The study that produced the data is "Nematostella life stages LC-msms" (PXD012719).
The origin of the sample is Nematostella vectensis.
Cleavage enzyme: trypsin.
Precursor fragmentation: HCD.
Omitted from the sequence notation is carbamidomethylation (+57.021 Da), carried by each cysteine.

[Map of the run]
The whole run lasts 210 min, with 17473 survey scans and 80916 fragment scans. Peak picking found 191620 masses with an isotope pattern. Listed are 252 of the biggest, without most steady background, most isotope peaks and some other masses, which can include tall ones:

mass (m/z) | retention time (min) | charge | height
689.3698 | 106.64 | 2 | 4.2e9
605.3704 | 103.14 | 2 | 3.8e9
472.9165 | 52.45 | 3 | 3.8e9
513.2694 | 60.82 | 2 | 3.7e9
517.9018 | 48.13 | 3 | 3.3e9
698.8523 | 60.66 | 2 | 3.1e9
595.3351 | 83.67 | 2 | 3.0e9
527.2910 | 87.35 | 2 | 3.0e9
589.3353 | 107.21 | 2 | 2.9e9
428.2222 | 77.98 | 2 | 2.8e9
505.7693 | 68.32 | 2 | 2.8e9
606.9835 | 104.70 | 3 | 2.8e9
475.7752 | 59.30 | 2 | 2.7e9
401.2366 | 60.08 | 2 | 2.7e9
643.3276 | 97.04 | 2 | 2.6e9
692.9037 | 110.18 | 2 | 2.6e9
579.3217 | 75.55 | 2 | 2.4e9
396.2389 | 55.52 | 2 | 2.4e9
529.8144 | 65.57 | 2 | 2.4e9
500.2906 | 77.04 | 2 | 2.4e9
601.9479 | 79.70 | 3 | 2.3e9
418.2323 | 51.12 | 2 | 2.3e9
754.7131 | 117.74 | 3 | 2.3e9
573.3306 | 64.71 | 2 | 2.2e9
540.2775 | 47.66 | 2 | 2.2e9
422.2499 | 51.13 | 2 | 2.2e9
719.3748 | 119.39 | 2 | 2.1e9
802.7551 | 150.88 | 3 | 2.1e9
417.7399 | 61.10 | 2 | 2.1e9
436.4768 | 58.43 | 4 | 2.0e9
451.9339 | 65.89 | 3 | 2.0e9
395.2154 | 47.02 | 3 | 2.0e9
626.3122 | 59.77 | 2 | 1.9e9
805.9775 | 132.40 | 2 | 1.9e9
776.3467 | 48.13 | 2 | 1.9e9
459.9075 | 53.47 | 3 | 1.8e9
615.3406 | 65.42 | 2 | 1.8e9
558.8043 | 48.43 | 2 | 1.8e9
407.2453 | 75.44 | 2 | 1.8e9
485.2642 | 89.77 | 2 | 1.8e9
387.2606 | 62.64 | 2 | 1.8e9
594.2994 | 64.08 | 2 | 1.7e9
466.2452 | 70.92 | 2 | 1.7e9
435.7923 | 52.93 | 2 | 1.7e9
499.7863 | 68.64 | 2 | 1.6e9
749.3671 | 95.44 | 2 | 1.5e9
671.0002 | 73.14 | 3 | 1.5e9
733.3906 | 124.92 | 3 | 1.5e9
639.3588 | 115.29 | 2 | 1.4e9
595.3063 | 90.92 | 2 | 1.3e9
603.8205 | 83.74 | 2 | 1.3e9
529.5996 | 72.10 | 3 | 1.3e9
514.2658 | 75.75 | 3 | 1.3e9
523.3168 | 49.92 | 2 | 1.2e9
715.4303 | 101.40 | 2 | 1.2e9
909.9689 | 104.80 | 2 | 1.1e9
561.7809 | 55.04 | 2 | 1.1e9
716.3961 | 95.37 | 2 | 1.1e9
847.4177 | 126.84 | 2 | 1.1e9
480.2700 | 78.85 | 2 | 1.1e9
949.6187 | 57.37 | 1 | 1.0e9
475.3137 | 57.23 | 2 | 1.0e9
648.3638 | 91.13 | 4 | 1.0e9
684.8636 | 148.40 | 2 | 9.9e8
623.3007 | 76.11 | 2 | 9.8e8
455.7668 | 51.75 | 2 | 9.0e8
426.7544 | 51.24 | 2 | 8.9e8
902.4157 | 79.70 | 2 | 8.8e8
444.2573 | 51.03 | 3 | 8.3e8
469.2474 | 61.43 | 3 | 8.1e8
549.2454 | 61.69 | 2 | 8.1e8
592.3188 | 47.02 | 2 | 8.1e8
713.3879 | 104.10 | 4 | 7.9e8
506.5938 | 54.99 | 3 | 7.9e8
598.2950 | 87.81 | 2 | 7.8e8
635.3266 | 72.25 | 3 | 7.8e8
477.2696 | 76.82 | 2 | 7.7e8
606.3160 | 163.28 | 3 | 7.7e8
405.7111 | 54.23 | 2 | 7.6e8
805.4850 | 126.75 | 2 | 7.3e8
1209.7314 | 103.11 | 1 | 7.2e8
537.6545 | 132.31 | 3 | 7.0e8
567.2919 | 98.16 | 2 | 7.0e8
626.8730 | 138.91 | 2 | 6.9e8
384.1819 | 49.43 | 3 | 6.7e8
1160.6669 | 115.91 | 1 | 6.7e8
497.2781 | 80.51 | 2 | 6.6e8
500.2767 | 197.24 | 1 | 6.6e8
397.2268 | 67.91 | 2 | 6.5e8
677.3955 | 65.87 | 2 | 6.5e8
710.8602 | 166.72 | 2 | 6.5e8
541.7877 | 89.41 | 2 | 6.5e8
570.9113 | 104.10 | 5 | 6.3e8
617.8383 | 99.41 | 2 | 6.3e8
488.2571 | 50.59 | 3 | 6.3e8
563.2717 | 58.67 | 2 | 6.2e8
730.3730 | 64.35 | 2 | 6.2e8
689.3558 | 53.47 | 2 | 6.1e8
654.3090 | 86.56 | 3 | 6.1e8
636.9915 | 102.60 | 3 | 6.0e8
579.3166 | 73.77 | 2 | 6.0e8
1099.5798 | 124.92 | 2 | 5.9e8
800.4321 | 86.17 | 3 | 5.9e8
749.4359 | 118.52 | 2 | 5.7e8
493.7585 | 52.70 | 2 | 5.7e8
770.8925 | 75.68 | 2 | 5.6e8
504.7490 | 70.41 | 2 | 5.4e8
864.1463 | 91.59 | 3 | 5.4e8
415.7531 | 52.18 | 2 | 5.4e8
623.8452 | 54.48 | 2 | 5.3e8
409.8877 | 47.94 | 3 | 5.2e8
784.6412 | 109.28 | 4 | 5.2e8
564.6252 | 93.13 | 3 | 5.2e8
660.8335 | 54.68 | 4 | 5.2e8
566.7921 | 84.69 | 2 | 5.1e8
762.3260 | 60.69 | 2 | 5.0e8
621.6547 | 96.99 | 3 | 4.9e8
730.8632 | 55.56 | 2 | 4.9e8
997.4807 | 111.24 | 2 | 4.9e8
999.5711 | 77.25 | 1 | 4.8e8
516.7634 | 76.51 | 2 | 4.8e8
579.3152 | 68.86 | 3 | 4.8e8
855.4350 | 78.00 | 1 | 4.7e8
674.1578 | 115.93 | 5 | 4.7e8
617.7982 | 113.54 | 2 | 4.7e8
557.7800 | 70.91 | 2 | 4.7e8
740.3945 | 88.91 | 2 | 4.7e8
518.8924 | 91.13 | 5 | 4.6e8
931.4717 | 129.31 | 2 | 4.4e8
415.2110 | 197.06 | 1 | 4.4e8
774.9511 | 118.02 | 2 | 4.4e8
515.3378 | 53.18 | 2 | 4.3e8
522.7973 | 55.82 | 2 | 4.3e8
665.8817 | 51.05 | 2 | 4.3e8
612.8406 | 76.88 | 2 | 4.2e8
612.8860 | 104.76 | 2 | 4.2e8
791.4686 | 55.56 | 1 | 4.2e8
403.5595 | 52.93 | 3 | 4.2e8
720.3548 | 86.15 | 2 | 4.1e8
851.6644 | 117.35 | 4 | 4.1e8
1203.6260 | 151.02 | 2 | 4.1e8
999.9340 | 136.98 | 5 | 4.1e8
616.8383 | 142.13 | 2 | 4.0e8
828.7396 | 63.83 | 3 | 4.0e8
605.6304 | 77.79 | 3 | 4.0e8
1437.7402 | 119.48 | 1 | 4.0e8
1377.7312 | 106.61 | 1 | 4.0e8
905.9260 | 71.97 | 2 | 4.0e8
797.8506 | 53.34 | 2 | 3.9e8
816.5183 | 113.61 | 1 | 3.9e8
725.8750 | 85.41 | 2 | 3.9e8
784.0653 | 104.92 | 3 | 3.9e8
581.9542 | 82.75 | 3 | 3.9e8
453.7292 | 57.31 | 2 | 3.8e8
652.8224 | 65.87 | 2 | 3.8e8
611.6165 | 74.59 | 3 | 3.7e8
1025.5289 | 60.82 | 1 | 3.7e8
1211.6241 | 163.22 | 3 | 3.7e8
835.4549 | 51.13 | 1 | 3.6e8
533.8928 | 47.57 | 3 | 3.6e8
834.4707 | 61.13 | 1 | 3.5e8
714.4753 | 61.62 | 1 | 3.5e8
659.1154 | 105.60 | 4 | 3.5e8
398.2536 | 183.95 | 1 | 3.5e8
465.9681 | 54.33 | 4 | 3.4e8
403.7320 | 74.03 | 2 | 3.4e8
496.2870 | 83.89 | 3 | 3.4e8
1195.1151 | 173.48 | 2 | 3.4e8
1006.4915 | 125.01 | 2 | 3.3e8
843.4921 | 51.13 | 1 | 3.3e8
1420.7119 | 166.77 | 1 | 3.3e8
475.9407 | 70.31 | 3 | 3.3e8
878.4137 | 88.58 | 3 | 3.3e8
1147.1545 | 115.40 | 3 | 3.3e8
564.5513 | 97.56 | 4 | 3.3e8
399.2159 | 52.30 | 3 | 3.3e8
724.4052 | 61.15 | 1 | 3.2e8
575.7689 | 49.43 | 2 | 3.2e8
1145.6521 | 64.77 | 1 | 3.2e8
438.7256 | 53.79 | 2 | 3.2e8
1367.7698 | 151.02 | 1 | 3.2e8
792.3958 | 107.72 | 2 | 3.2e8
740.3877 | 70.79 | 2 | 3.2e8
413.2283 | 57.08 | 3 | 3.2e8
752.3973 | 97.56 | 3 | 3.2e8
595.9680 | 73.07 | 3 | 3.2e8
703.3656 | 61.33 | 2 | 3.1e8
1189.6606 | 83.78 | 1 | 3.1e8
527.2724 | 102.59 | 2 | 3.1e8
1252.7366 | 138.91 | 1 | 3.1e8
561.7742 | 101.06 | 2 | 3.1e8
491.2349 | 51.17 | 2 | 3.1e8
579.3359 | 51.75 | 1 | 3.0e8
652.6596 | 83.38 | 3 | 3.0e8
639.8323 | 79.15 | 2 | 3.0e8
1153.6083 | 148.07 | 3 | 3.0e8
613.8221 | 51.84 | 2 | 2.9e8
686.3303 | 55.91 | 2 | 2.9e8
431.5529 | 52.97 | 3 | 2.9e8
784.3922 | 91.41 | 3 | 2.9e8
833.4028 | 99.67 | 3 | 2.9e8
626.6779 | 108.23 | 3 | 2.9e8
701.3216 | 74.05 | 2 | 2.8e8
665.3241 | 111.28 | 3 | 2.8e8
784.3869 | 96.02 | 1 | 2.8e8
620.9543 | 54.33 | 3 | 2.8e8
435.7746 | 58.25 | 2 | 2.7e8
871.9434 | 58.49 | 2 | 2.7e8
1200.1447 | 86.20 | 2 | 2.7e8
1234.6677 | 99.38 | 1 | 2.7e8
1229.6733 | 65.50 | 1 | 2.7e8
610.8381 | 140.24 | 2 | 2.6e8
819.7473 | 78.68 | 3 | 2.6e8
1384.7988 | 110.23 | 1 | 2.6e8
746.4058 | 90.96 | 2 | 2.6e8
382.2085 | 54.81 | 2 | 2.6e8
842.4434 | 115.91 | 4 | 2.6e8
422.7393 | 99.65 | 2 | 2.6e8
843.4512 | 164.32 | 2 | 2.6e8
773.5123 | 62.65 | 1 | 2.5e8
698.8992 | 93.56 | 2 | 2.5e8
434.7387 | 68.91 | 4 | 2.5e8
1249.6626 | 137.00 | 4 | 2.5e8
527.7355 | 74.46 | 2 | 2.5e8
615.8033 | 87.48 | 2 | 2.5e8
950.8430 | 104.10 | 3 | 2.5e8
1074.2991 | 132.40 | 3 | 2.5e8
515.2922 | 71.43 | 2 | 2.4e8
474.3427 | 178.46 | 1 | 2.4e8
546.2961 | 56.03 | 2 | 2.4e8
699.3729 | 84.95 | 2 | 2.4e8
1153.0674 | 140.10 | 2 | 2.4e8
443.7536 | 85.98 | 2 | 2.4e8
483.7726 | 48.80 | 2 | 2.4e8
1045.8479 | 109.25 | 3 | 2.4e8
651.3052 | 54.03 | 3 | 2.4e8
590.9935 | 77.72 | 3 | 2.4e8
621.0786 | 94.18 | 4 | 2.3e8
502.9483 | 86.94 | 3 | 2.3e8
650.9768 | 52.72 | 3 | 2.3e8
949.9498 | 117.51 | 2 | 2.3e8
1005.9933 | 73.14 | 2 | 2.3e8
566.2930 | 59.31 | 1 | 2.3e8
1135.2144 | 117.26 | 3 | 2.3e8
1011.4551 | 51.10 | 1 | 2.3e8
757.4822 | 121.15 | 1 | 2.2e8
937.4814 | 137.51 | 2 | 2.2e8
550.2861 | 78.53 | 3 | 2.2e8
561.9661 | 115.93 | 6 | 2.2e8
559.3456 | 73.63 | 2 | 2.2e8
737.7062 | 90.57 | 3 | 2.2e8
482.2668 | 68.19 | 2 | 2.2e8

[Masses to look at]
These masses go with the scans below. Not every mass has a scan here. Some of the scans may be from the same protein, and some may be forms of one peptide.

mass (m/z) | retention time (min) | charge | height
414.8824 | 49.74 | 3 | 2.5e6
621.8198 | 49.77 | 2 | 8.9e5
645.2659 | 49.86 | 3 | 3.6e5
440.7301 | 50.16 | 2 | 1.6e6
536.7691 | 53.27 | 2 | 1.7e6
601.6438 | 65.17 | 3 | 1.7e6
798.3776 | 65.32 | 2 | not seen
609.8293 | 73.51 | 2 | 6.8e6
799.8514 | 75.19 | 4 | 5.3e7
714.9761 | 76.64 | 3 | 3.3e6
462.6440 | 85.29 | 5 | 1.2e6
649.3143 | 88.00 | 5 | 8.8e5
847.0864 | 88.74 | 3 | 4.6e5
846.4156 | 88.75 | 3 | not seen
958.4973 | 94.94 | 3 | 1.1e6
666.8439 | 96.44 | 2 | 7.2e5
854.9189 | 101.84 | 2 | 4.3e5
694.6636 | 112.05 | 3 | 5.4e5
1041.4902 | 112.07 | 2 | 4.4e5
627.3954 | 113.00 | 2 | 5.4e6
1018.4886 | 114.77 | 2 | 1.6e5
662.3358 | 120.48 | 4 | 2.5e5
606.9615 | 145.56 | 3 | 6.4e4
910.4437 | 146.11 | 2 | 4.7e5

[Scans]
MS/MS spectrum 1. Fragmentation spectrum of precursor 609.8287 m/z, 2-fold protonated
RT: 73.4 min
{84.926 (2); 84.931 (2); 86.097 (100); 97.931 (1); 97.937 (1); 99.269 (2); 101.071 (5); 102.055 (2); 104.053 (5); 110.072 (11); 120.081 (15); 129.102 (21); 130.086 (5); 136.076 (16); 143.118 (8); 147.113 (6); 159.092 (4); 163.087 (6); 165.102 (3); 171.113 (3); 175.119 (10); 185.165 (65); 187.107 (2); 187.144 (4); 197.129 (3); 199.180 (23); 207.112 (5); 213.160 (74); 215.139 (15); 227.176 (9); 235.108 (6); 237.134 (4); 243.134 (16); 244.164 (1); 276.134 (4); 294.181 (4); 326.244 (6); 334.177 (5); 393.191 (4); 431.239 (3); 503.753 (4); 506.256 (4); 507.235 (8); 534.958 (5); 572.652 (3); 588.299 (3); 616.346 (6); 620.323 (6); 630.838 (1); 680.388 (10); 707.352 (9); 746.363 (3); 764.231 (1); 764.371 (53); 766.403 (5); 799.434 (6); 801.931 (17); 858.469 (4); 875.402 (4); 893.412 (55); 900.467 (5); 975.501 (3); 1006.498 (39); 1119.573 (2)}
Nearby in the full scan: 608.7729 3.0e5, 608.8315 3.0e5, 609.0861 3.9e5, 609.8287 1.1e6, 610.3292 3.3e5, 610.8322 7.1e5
Match: VLIEGSINSMR - 99%
Annotated peaks: Imm-L/I = 86.097, b2+ = 213.160, a2+ = 185.165, y8+ = 893.412, y7+ = 764.371, y9+ = 1006.498, int LI-CO = 199.180, int IE = 243.134, int IE-CO = 215.139, y1+ = 175.119, y6+ = 707.352, int LI = 227.176, y4+ = 507.235, b3+ = 326.244, y5+ = 620.323, Imm-M = 104.053, y3+ = 393.191, y8-H2O+ = 875.402, y9++ = 503.753, y7-H2O+ = 746.363, y10+ = 1119.573, Imm-E = 102.055

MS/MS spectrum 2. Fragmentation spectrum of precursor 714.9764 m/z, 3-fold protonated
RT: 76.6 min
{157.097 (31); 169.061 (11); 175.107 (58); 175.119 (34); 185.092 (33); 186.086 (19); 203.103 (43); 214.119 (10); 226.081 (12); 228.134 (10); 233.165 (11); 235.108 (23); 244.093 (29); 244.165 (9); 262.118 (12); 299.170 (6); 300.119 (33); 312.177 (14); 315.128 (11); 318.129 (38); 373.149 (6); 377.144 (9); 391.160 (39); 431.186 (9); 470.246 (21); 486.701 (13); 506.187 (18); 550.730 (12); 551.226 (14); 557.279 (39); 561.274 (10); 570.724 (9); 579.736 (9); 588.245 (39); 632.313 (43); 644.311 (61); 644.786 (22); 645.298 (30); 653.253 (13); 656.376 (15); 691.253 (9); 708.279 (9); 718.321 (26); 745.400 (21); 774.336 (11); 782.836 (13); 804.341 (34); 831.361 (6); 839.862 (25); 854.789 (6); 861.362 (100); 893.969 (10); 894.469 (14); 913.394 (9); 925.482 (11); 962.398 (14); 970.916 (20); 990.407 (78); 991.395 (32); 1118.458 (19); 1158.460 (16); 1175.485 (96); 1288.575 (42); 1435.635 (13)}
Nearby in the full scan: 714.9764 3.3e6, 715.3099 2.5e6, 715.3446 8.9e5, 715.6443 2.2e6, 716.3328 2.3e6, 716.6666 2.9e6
Match: TTDFNEFLGQEGCSSGTHR - 99%
Annotated peaks: y8+ = 861.362, y11+ = 1175.485, y9+ = 990.407, y6+ = 644.311, a2+ = 175.107, b2+ = 203.103, y12+ = 1288.575, y5+ = 557.279, y11++ = 588.245, int FNE = 391.160, b3+ = 318.129, y7+ = 804.341, y1+ = 175.119, b3-H2O+ = 300.119, b2-H2O+ = 185.092, int NE = 244.093, y13++ = 718.321, y15++ = 839.862, y12++ = 644.786, y4+ = 470.246, y17++ = 970.916, int GQ = 186.086, y10+ = 1118.458, int DFNE = 506.187, y11-NH3+ = 1158.460, y2+ = 312.177, y17-NH3++ = 962.398, y10-NH3++ = 551.226, y9-H2O++ = 486.701, y14++ = 782.836, y13+ = 1435.635, int FN = 262.118, y10-H2O++ = 550.730, int NE-H2O = 226.081, y14-NH3++ = 774.336, int GQE = 315.128, b6+ = 708.279, int DFN = 377.144, y16++ = 913.394, y11-NH3++ = 579.736, y8++ = 431.186, b6-NH3+ = 691.253, y15-NH3++ = 831.361, int LGQ = 299.170, int FNE-H2O = 373.149

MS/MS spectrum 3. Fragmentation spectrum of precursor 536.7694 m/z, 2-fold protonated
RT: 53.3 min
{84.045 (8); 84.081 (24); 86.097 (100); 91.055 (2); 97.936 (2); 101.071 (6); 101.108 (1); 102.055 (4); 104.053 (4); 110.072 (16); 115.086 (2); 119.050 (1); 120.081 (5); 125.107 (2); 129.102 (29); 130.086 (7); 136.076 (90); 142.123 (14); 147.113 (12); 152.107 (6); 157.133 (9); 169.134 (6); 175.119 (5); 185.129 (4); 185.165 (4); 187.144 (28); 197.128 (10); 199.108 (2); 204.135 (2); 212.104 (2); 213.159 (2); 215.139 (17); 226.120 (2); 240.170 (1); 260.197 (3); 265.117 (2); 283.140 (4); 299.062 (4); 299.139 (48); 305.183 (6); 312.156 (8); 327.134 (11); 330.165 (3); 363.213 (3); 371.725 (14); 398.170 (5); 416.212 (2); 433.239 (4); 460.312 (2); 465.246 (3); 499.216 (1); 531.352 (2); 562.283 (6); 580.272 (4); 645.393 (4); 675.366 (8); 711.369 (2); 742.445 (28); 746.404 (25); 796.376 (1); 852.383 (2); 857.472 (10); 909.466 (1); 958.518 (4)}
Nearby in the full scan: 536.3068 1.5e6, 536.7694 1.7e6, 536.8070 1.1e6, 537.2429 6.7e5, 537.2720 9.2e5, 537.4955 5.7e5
Match: YYALEQTGK - 99%
Annotated peaks: Imm-L/I = 86.097, Imm-Y = 136.076, a2+ = 299.139, y1-H2O+ = 129.102, y7+ = 746.404, Imm-K-NH3 = 84.081, y1+ = 147.113, b2+ = 327.134, int AL-CO = 157.133, y6+ = 675.366, Imm-E-H2O = 84.045, y1-NH3+ = 130.086, y3+ = 305.183, y5+ = 562.283, Imm-Q = 101.071, b3+ = 398.170, Imm-E = 102.055, y4+ = 433.239, int AL = 185.129, b7-NH3+ = 852.383, y4-NH3+ = 416.212, y2+ = 204.135, y8+ = 909.466, Imm-K = 101.108

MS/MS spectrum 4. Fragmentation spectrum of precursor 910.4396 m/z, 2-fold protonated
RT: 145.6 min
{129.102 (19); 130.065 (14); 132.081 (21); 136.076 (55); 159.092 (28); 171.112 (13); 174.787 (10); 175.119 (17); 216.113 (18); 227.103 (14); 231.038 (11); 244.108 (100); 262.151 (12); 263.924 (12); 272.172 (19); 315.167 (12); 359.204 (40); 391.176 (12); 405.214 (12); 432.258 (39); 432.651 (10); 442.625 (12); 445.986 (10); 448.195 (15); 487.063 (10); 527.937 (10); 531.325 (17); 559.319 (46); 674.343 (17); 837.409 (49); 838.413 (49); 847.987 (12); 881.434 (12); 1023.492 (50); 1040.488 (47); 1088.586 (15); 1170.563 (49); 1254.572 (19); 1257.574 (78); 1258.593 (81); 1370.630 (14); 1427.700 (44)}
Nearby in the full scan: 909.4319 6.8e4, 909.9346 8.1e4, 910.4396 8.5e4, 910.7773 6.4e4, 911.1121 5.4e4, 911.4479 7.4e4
Match: GWFGLSFWYDTVSPR with an M+2 precursor - 99%
Annotated peaks: b2+ = 244.108, y10+ = 1257.574, Imm-Y = 136.076, y8+ = 1023.492, y9+ = 1170.563, y7+ isotope = 838.413, y7+ = 837.409, y5+ = 559.319, y12+ = 1427.700, y3+ = 359.204, Imm-W = 159.092, y2+ = 272.172, a2+ = 216.113, y1+ = 175.119, y6+ = 674.343, b4+ = 448.195, int GL = 171.112, b3+ = 391.176, int FGLS = 405.214

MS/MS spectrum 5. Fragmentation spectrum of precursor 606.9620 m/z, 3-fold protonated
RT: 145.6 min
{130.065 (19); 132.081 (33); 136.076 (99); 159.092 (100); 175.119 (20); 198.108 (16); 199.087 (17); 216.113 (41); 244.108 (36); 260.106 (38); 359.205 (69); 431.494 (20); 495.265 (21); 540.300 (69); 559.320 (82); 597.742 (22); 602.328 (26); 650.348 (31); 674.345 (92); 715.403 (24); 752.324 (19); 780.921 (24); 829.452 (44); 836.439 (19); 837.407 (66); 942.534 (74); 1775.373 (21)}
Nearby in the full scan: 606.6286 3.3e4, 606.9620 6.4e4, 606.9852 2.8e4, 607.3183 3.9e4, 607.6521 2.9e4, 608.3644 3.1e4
Match: GWFGLSFWYDTVSPR with an M+1 precursor - 90%
Annotated peaks: Imm-W = 159.092, Imm-Y = 136.076, y6+ = 674.345, y5+ = 559.320, y3+ = 359.205, y7+ = 837.407, a2+ = 216.113, b2+ = 244.108, y1+ = 175.119

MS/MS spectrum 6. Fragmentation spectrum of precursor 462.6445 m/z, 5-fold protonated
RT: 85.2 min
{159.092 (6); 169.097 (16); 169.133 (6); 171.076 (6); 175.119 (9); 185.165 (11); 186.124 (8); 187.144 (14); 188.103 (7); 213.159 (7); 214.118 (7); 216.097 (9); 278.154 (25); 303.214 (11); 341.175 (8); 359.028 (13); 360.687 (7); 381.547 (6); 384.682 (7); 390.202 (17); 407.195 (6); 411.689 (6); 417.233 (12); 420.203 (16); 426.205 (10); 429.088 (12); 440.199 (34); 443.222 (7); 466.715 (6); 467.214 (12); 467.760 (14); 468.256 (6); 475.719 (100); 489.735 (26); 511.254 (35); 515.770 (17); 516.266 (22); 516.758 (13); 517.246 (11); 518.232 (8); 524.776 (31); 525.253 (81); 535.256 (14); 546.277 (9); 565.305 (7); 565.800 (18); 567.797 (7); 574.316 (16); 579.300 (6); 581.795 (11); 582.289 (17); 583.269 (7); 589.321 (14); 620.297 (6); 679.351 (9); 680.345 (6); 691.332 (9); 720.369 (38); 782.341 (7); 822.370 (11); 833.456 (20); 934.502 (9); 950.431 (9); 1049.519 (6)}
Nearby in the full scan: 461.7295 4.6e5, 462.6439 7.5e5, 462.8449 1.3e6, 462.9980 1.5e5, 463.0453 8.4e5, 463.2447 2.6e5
Match: APTFHHMQVLVNRVKQEM[+15.9949]K - 75%
Annotated peaks: b8++ = 475.719, b9++ = 525.253, y8-NH3++ = 516.266, y9-NH3++ = 565.800, b2+ = 169.097, y9++ = 574.316, y7++ = 467.760, b10++ = 581.795, int VL-CO = 185.165, b7+ = 822.370, y5+ = 679.351, b6+ = 691.332, b8+ = 950.431, int VN-CO = 186.124, int VN = 214.118, int VL = 213.159, int PTFHH = 620.297, b7++ = 411.689, b8-H2O++ = 466.715

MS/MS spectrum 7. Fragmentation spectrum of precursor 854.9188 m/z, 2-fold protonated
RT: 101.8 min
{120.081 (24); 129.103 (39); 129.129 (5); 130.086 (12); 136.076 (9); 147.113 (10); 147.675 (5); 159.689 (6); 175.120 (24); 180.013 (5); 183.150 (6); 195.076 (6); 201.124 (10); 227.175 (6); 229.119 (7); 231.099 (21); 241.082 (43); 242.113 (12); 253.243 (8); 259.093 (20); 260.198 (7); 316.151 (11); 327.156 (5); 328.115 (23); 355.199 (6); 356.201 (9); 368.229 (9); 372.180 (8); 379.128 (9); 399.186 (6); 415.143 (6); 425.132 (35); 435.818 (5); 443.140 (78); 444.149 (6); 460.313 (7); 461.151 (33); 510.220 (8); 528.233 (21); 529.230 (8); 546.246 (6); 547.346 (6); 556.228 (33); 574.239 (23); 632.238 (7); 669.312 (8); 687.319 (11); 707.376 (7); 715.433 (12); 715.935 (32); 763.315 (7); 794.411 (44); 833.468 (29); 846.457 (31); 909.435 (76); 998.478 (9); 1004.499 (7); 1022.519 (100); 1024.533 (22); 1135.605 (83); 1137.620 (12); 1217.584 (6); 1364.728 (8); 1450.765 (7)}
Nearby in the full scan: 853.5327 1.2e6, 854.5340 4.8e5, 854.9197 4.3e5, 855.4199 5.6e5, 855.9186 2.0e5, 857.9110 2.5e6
Match: EESDILLDSCSSILK - 99%
Annotated peaks: y9+ = 1022.519, y10+ = 1135.605, b4-H2O+ = 443.140, y8+ = 909.435, y7+ = 794.411, b2-H2O+ = 241.082, y1-H2O+ = 129.103, b4+ = 461.151, b5-H2O+ = 556.228, b3-H2O+ = 328.115, b5+ = 574.239, a2+ = 231.099, b2+ = 259.093, y1-NH3+ = 130.086, int SDI = 316.151, b6+ = 687.319, int SI = 201.124, y1+ = 147.113, b6-H2O+ = 669.312, y4+ = 460.313, y2+ = 260.198, y6+ = 707.376, int DI = 229.119, y9-H2O+ = 1004.499, y13+ = 1450.765, y5+ = 547.346, int IL = 227.175

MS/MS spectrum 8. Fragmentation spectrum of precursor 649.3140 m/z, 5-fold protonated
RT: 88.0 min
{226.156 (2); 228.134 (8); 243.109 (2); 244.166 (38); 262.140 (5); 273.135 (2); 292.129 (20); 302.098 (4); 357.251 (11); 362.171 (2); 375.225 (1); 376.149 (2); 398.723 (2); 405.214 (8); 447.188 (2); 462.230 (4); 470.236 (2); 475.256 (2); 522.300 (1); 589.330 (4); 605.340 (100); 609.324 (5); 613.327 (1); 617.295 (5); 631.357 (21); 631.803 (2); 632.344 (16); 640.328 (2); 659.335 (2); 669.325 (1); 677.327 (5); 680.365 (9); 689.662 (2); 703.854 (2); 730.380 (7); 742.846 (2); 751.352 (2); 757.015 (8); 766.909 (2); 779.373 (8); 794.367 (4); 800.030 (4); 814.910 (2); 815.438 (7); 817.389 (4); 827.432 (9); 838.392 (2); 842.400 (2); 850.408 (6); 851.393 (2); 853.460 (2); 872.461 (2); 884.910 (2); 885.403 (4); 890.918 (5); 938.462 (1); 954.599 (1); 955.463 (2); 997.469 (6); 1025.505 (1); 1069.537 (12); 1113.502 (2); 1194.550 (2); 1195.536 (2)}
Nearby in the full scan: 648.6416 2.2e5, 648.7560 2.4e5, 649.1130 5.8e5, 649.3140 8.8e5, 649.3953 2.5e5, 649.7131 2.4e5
Match: LGIPDYALESDGGAIHFPHHSTTFNTGTER with an M+2 precursor - 90%
Annotated peaks: y21+++ = 757.015, b7+ = 730.380, y6+ = 677.327, y22+++ = 800.030, y4+ = 462.230, y13++ = 742.846, y15++ = 884.910, y19+++ = 689.662, b6+ = 659.335, y5-H2O++ = 273.135

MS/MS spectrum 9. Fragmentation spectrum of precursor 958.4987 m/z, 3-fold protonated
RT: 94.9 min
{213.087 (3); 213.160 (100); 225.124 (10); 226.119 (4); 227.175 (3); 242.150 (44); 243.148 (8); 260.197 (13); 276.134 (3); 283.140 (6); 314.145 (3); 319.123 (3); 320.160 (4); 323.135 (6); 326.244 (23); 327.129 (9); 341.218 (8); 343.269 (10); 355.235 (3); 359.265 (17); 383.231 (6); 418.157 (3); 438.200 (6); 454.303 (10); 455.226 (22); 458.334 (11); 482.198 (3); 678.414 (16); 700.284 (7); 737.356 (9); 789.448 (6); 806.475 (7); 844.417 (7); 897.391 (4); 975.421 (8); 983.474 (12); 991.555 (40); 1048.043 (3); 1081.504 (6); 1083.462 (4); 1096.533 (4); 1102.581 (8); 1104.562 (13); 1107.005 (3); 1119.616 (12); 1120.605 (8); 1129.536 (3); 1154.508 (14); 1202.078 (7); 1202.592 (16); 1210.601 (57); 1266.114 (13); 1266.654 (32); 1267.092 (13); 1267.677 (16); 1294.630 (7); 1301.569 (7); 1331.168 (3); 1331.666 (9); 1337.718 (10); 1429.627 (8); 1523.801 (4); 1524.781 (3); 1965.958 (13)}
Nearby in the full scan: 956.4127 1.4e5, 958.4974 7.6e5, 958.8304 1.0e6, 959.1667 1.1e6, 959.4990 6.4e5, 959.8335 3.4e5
Match: VIIQPDNKPGQCWAFQGQQGYVVIK - 99%
Annotated peaks: b2+ = 213.160, y21++ = 1210.601, int IQ = 242.150, y9+ = 991.555, b3+ = 326.244, int PDNK = 455.226, y3+ = 359.265, y6+ = 678.414, y22-NH3++ = 1266.114, y2+ = 260.197, y19++ = 1104.562, y17+ = 1965.958, y10+ = 1119.616, y17++ = 983.474, y4+ = 458.334, b4+ = 454.303, y12+ = 1337.718, y23++ isotope = 1331.666, int PDN = 327.129, y10-NH3+ = 1102.581, y7+ = 806.475, int PGQCWA = 700.284, y21-NH3++ = 1202.078, y7-NH3+ = 789.448, int PGQ = 283.140, int QP = 226.119, y13+ = 1523.801, int GYV = 320.160, int PD = 213.087, int II = 227.175, y23++ = 1331.168, int FQ = 276.134, int IIQ = 355.235, int QGQ = 314.145, int CWA = 418.157

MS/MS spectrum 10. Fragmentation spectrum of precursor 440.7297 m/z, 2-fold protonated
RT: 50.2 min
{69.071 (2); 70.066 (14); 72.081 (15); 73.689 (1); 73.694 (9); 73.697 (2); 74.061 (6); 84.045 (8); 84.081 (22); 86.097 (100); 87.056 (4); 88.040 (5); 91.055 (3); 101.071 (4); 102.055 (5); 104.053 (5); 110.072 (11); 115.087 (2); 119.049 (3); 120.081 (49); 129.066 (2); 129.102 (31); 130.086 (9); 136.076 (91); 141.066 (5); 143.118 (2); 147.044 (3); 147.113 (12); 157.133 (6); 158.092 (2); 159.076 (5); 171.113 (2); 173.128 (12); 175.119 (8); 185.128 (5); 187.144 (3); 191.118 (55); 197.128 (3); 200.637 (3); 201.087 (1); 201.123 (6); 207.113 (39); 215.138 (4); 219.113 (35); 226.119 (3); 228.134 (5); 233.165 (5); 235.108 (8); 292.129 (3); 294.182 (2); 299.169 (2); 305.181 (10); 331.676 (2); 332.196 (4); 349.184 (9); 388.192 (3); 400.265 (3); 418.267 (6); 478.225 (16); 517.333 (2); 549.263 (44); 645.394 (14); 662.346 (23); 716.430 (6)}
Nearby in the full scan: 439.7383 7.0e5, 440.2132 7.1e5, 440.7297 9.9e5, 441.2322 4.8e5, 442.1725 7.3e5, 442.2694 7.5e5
Match: AFIAESSR - 95%
Annotated peaks: Imm-L/I = 86.097, a2+ = 191.118, Imm-F = 120.081, y5+ = 549.263, b2+ = 219.113, y6+ = 662.346, y4+ = 478.225, y3+ = 349.184, y1+ = 175.119, Imm-E-H2O = 84.045, int IA-CO = 157.133, int IA = 185.128, Imm-E = 102.055, b3+ = 332.196, y6++ = 331.676, y1-NH3+ = 158.092, int AE = 201.087

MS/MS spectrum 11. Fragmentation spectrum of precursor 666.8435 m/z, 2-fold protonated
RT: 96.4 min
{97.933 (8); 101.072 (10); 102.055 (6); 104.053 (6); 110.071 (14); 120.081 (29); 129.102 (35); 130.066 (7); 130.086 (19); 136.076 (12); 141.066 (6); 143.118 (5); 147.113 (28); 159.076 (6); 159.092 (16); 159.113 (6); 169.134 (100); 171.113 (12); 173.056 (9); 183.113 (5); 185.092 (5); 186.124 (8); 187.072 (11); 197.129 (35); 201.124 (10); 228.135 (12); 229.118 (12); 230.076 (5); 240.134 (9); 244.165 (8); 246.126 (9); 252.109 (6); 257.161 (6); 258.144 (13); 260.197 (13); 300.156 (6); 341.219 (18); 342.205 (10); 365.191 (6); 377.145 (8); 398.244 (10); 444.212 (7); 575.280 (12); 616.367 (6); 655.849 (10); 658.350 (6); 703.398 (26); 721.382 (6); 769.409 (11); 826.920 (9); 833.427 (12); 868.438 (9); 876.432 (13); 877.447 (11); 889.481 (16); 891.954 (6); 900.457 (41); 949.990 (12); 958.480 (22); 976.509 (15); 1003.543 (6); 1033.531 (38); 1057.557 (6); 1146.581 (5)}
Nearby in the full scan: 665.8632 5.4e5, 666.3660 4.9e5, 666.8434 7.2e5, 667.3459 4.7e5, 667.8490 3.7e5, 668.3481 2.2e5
Match: ADIGSWSNLELK - 99%
Annotated peaks: y9+ = 1033.531, y1-H2O+ = 129.102, y1+ = 147.113, y6+ = 703.398, y1-NH3+ = 130.086, y7+ = 889.481, Imm-W = 159.092, y8+ = 976.509, int IGS = 258.144, y2+ = 260.197, b2+ = 187.072, int IGS-H2O = 240.134, b5+ = 444.212, a2+ = 159.076, Imm-E = 102.055, y5+ = 616.367, b3+ = 300.156

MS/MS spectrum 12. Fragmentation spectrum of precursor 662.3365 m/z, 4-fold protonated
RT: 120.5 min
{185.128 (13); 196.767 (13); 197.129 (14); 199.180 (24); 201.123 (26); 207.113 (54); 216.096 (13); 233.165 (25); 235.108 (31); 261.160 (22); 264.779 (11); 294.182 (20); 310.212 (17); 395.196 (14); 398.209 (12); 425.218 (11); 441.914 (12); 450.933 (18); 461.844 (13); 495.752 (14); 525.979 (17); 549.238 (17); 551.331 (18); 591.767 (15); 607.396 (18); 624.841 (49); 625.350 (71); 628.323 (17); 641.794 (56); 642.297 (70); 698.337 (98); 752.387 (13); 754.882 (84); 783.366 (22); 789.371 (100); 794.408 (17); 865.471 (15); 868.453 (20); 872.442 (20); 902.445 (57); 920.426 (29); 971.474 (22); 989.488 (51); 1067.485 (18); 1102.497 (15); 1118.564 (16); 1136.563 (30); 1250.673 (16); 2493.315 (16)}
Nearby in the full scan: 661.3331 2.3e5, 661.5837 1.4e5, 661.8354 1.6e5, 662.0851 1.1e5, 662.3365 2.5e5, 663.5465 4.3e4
Match: KPVEGYDISFLITNFHTEQMFK with an M+2 precursor - 99%
Annotated peaks: b7+ = 789.371, y11++ = 698.337, y12++ = 754.882, y10++ isotope = 642.297, b8+ = 902.445, y10++ = 641.794, int SF-CO = 207.113, b9+ = 989.488, int SF = 235.108, b10+ = 1136.563, y7+ = 920.426, int IS = 201.123, int FL-CO = 233.165, y6+ = 783.366, int FL = 261.160, b9-H2O+ = 971.474, y2+ = 294.182, y8+ = 1067.485, b10-H2O+ = 1118.564, int PV = 197.129, b7++ = 395.196, int TN = 216.096, y3+ = 425.218

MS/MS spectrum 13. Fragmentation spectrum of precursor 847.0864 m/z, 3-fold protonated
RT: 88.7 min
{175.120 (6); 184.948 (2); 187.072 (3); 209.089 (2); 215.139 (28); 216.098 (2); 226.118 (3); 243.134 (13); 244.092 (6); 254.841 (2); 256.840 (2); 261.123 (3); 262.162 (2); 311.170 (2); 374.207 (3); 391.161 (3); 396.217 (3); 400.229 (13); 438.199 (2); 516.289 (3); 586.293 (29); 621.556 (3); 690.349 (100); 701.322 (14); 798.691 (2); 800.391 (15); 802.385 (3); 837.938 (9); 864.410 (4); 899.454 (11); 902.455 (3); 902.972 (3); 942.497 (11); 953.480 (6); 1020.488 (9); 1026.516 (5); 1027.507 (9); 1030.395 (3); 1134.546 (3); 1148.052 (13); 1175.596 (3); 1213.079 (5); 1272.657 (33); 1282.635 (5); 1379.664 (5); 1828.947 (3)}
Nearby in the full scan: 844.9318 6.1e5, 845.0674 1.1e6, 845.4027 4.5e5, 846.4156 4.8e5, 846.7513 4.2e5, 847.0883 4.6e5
Match: IEGGEFTMGTNKPYIVVDGEGPAR with an M+2 precursor - 90%
Annotated peaks: y12+ = 1272.657, y6+ = 586.293, a2+ = 215.139, y8+ = 800.391, y7+ = 701.322, b2+ = 243.134, y22++ = 1148.052, y4+ = 400.229, y9+ = 899.454, y1+ = 175.120, int EGG = 244.092, y19++ = 1026.516, y11+ = 1175.596, y17++ = 902.455, int EG = 187.072, int GPA = 226.118, int GGEF = 391.161, int PY = 261.123, int PYI = 374.207, int TN = 216.098

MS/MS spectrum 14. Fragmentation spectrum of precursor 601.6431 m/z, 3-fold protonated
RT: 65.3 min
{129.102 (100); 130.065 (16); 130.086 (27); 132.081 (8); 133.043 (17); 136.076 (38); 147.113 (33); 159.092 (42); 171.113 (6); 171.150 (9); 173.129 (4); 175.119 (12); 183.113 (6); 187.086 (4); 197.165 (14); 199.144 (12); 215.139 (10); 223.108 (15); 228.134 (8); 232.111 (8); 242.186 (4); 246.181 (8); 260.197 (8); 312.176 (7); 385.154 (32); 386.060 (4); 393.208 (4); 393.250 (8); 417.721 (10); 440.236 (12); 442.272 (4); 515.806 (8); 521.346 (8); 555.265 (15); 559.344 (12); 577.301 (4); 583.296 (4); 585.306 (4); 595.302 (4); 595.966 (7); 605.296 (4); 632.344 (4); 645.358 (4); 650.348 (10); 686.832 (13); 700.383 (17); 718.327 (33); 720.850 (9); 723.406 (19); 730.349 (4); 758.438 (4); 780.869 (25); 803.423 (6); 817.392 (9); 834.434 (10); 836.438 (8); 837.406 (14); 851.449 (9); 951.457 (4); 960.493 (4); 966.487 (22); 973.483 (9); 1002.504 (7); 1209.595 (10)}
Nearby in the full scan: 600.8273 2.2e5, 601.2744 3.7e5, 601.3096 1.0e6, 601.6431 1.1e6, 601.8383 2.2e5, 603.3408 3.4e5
Match: KITSYGWDQSDKFVK with an M+1 precursor - 99%
Annotated peaks: y1-H2O+ = 129.102, Imm-W = 159.092, Imm-Y = 136.076, y1+ = 147.113, y1-NH3+ = 130.086, y13++ = 780.869, y8+ = 966.487, y6+ = 723.406, y14++ = 837.406, y11++ = 686.832, y10+ = 1209.595, b6+ = 650.348, y7-NH3+ = 834.434, y7-NH3++ = 417.721, int IT = 215.139, y7+ = 851.449, y2+ = 246.181, y4+ = 521.346, b7+ = 836.438, y3+ = 393.250, b2+ = 242.186, y10++ = 605.296, precursor-H2O+++ = 595.302, y12++ = 730.349, b8+ = 951.457, b6-H2O+ = 632.344

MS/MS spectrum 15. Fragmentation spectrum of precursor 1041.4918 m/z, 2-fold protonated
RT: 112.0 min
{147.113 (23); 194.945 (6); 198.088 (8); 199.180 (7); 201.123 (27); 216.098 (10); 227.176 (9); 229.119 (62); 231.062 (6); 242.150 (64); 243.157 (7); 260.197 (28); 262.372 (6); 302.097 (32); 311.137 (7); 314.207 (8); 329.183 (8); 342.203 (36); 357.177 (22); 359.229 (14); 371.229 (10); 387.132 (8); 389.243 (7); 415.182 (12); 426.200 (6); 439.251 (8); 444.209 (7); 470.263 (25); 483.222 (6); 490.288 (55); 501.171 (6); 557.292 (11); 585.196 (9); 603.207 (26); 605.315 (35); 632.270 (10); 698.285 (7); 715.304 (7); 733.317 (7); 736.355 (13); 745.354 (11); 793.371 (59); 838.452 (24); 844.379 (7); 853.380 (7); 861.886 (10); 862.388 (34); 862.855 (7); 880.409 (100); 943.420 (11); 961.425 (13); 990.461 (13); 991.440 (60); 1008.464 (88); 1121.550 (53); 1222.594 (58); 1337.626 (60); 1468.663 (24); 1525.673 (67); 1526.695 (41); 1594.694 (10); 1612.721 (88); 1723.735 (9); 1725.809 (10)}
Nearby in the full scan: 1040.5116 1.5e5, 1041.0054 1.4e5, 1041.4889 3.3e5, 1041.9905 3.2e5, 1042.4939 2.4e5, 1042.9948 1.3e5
Match: LDIQSGMDTIQSGMDTELK - 99%
Annotated peaks: y8+ = 880.409, y15+ = 1612.721, y9+ = 1008.464, int IQ = 242.150, b2+ = 229.119, y9-NH3+ = 991.440, y12+ = 1337.626, y7+ = 793.371, y11+ = 1222.594, y4+ = 490.288, y10+ = 1121.550, b3+ = 342.203, y5+ = 605.315, y2+ = 260.197, a2+ = 201.123, b4+ = 470.263, y13+ = 1468.663, y1+ = 147.113, int DIQ = 357.177, y9-H2O+ = 990.461, b9+ = 961.425, y6+ = 736.355, b9-H2O+ = 943.420, b5+ = 557.292, b7+ = 745.354, int QS = 216.098, y3-H2O+ = 371.229, y16-H2O++ = 861.886, int IQS = 329.183, a3+ = 314.207, int QS-H2O = 198.088, y3+ = 389.243, int DIQS = 444.209

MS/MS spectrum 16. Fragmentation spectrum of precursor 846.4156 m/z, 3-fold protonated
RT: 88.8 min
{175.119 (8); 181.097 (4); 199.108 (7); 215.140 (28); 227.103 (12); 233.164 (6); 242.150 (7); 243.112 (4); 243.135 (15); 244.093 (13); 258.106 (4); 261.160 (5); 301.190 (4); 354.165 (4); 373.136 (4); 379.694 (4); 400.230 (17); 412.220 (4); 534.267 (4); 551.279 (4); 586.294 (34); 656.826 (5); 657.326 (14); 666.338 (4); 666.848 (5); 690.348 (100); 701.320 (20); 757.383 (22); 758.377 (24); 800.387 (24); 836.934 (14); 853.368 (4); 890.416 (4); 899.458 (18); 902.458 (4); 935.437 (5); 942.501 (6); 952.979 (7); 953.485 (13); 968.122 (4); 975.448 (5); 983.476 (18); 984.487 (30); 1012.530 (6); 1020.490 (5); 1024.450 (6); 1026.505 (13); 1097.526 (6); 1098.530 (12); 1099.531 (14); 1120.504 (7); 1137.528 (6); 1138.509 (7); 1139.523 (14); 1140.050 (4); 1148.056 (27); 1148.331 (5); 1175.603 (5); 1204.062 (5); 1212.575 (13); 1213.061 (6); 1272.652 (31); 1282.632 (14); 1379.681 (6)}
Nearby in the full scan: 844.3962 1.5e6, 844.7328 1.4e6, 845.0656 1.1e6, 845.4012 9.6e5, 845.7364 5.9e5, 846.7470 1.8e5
Match: IEGGEFTMGTNKPYIVVDGEGPAR - 99%
Annotated peaks: y6+ = 586.294, y12+ = 1272.652, a2+ = 215.140, y22++ = 1148.056, y8+ = 800.387, y7+ = 701.320, y9+ = 899.458, y4+ = 400.230, b2+ = 243.135, y16++ = 836.934, int EGG = 244.093, y19++ = 1026.505, y23++ = 1212.575, y18++ isotope = 953.485, y1+ = 175.119, y18++ = 952.979, y10+ = 1012.530, b22-H2O++ = 1137.528, y23-NH3++ = 1204.062, y11+ = 1175.603, int EGGE = 373.136, y17++ = 902.458

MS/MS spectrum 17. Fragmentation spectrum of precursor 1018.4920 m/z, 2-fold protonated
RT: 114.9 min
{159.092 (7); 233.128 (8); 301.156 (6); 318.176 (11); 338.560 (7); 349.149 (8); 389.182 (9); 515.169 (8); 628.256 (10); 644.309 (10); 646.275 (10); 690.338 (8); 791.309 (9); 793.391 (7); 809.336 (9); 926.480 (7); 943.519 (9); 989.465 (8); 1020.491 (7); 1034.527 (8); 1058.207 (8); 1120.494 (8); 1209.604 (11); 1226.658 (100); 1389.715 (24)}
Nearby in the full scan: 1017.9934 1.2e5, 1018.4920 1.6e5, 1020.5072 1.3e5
Match: GGSDDTLYPWGNELLVNGK with an M+1 precursor - 90%
Annotated peaks: y11+ = 1226.658, y12+ = 1389.715, y3+ = 318.176, y11-NH3+ = 1209.604, b7-H2O+ = 628.256, b7+ = 646.275, y9+ = 943.519, b8+ = 809.336, b8-H2O+ = 791.309, y18++ = 989.465, b6-H2O+ = 515.169, y9-NH3+ = 926.480, Imm-W = 159.092, y3-NH3+ = 301.156

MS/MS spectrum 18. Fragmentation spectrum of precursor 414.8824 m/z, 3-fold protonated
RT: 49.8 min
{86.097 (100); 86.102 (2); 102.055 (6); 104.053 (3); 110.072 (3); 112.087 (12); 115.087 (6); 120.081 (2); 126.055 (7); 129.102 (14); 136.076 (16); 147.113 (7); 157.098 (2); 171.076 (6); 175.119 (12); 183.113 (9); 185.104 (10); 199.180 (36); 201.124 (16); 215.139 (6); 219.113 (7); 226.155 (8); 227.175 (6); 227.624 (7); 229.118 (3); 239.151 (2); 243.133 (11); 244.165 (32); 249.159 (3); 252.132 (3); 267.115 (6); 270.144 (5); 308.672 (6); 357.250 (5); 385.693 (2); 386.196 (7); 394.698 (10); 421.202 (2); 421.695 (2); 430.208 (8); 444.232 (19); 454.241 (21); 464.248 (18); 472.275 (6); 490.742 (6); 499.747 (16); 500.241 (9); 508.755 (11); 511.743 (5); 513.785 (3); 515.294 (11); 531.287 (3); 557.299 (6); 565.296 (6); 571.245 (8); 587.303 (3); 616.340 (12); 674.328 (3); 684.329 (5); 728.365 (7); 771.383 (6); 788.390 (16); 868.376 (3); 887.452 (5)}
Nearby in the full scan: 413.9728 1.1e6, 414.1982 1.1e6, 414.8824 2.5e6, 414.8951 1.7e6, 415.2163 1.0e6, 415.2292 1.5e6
Match: ESVRPSDDLPK - 99%
Annotated peaks: Imm-L/I = 86.097, y2+ = 244.165, b4-H2O+ = 454.241, y8++ = 464.248, y1-H2O+ = 129.102, Imm-R-NH3 = 112.087, b9++ = 500.241, y2-H2O+ = 226.155, y1+ = 147.113, b4-H2O++ = 227.624, y7++ = 386.196, y4+ = 472.275, y7+ = 771.383, y10++ = 557.299, a1+ = 102.055, y3+ = 357.250, y6+ = 674.328, y9++ = 513.785, y5+ = 587.303, b8-H2O+ = 868.376

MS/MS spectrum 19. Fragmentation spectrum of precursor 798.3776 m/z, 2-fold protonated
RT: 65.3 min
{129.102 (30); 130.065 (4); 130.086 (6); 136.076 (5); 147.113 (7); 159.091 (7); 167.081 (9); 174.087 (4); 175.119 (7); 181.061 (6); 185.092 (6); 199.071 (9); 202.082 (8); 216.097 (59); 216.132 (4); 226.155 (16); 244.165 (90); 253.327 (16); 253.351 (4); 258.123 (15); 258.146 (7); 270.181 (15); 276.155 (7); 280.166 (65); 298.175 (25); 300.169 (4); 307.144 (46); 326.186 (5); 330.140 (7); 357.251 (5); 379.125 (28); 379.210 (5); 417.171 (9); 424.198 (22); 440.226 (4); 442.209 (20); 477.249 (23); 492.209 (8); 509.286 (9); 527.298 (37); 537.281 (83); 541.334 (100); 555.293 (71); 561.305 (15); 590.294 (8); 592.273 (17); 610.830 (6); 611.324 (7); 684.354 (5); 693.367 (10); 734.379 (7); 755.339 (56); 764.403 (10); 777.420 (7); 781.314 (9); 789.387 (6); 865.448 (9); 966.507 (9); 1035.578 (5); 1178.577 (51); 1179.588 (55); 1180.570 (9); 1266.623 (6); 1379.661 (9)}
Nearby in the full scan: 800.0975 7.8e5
Match: SQNSPDTTASNLGFR with an M+1 precursor - 99%
Annotated peaks: b2+ = 216.097, y11+ isotope = 1179.588, y11+ = 1178.577, y7+ = 764.403, y6+ = 693.367, b4+ = 417.171, y13+ = 1379.661, y8+ = 865.448, y9+ = 966.507, b2-NH3+ = 199.071, y1+ = 175.119, b3+ = 330.140, y3+ = 379.210

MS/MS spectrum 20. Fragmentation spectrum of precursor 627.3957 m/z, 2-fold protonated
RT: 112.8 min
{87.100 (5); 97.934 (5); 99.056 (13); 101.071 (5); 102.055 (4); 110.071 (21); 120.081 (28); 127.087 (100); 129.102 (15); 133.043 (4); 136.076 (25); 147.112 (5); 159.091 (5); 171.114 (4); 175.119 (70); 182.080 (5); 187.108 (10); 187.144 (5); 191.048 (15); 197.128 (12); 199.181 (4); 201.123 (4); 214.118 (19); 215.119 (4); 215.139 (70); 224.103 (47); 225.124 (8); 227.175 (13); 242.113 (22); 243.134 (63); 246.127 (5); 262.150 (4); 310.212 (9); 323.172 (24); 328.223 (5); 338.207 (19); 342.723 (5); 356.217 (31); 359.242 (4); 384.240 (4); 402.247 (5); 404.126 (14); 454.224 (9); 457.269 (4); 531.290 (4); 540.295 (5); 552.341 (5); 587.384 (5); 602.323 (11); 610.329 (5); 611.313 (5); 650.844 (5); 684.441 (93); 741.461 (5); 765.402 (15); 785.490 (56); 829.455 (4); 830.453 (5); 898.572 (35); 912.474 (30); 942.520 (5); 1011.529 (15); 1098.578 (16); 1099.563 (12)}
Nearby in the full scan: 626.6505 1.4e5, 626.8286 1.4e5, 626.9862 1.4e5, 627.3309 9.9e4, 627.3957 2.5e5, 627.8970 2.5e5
Match: ELLLTPLVISR - 99%
Annotated peaks: y6+ = 684.441, a2+ = 215.139, y1+ = 175.119, b2+ = 243.134, y7+ = 785.490, y8+ = 898.572, b3+ = 356.217, b3-H2O+ = 338.207, int LL = 227.175, int PLV = 310.212, b2-H2O+ = 225.124, y5+ = 587.384, y6++ = 342.723, a3+ = 328.223, b5-H2O+ = 552.341, int IS = 201.123, a1+ = 102.055, y2+ = 262.150, y7-H2O++ = 384.240, int LL-CO = 199.181

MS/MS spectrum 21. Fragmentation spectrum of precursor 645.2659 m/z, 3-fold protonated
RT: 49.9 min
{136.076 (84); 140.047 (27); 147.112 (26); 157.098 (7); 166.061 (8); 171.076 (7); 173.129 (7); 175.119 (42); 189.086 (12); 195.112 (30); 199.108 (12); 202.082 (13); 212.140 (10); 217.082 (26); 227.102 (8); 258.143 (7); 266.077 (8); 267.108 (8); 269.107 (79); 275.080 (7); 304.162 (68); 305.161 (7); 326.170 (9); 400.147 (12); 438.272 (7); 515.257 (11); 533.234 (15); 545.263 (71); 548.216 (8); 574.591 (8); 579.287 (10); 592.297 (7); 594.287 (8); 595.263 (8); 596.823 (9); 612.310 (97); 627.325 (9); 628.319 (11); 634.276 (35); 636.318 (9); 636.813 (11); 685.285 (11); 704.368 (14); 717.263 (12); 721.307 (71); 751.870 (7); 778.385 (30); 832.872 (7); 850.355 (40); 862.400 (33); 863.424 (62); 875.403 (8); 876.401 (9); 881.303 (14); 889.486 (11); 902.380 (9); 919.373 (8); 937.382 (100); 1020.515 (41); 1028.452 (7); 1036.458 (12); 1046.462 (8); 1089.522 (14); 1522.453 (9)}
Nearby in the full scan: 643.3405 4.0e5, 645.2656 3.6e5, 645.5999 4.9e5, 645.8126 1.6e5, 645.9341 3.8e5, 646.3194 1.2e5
Match: NSACNSTYVSESTNDER - 99%
Annotated peaks: y8+ = 937.382, Imm-Y = 136.076, y6+ = 721.307, y2+ = 304.162, y1+ = 175.119, y7+ = 850.355, y5+ = 634.276, y4+ = 533.234, b8-NH3+ = 881.303, b2+ = 202.082, b7-H2O+ = 717.263, y9+ = 1036.458, y12-H2O++ = 685.285, y8-H2O+ = 919.373

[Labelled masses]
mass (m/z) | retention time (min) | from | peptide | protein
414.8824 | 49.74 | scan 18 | ESVRPSDDLPK | Cysteine and histidine-rich domain-containing protein 1 (A7S2K5)
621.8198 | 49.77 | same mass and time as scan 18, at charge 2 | ESVRPSDDLPK | Cysteine and histidine-rich domain-containing protein 1 (A7S2K5)
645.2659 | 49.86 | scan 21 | NSACNSTYVSESTNDER | Cysteine and histidine-rich domain-containing protein 1 (A7S2K5)
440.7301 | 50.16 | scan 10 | AFIAESSR | Calcyclin-binding protein (A7S627)
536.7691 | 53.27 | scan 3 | YYALEQTGK | Uncharacterized protein (A7RJX0)
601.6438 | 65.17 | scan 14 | KITSYGWDQSDKFVK with an M+1 precursor | Calcyclin-binding protein (A7S627)
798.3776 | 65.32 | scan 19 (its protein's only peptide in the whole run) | SQNSPDTTASNLGFR with an M+1 precursor | Sulfatase-modifying factor enzyme-like domain-containing protein (A7RFE6) (rests on one peptide)
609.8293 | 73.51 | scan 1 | VLIEGSINSMR | Actin-related protein 2/3 complex subunit 4 (A7RRG4)
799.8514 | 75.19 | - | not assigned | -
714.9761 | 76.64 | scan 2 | TTDFNEFLGQEGCSSGTHR | Cysteine and histidine-rich domain-containing protein 1 (A7S2K5)
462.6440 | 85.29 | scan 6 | APTFHHMQVLVNRVKQEM[+15.9949]K (uncertain) | -
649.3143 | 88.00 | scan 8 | LGIPDYALESDGGAIHFPHHSTTFNTGTER with an M+2 precursor | SUN domain-containing protein (A7S8D4)
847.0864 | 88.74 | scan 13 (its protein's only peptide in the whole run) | IEGGEFTMGTNKPYIVVDGEGPAR with an M+2 precursor | Sulfatase-modifying factor enzyme-like domain-containing protein (A7RFE6) (rests on one peptide)
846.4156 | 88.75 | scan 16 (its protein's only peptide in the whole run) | IEGGEFTMGTNKPYIVVDGEGPAR | Sulfatase-modifying factor enzyme-like domain-containing protein (A7RFE6) (rests on one peptide)
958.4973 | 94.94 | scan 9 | VIIQPDNKPGQCWAFQGQQGYVVIK | SUN domain-containing protein (A7S8D4)
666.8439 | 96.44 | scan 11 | ADIGSWSNLELK | Cysteine and histidine-rich domain-containing protein 1 (A7S2K5)
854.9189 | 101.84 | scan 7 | EESDILLDSCSSILK | Uncharacterized protein (A7RJX0)
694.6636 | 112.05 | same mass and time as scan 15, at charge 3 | LDIQSGMDTIQSGMDTELK | Uncharacterized protein (A7RJX0)
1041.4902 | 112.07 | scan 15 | LDIQSGMDTIQSGMDTELK | Uncharacterized protein (A7RJX0)
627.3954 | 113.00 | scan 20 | ELLLTPLVISR | Actin-related protein 2/3 complex subunit 4 (A7RRG4)
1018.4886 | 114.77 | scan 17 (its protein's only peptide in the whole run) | GGSDDTLYPWGNELLVNGK with an M+1 precursor | Sulfatase-modifying factor enzyme-like domain-containing protein (A7RFE6) (rests on one peptide)
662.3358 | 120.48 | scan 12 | KPVEGYDISFLITNFHTEQMFK with an M+2 precursor | Actin-related protein 2/3 complex subunit 4 (A7RRG4)
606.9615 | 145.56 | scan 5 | GWFGLSFWYDTVSPR with an M+1 precursor | SUN domain-containing protein (A7S8D4)
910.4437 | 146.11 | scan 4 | GWFGLSFWYDTVSPR with an M+2 precursor | SUN domain-containing protein (A7S8D4)

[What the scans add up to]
- Scans 1, 12 and 20: 3 peptides of Actin-related protein 2/3 complex subunit 4 (NEMVEDRAFT_v1g236559, A7RRG4). These scans cover residues 45-55, 61-71 and 107-128 of its 168 residues.
- Scans 2, 11, 18 and 21: 4 peptides of Cysteine and histidine-rich domain-containing protein 1 (NEMVEDRAFT_v1g102256, A7S2K5). These scans cover residues 103-113, 159-175, 199-217 and 307-318 of its 325 residues.
- Scans 3, 7 and 15: 3 peptides of Uncharacterized protein (NEMVEDRAFT_v1g238827, A7RJX0). These scans cover residues 65-79, 155-173 and 191-199 of its 235 residues.
- Scans 4, 5, 8 and 9: 3 peptides of SUN domain-containing protein (NEMVEDRAFT_v1g108621, A7S8D4). These scans cover residues 22-91 of its 201 residues.
- Scans 10 and 14: 2 peptides of Calcyclin-binding protein (NEMVEDRAFT_v1g166897, A7S627). These scans cover residues 16-23 and 77-91 of its 227 residues.
- Scans 13, 16, 17 and 19: 3 peptides of Sulfatase-modifying factor enzyme-like domain-containing protein (NEMVEDRAFT_v1g177136, A7RFE6). These scans cover residues 4-27, 147-165 and 260-274 of its 290 residues.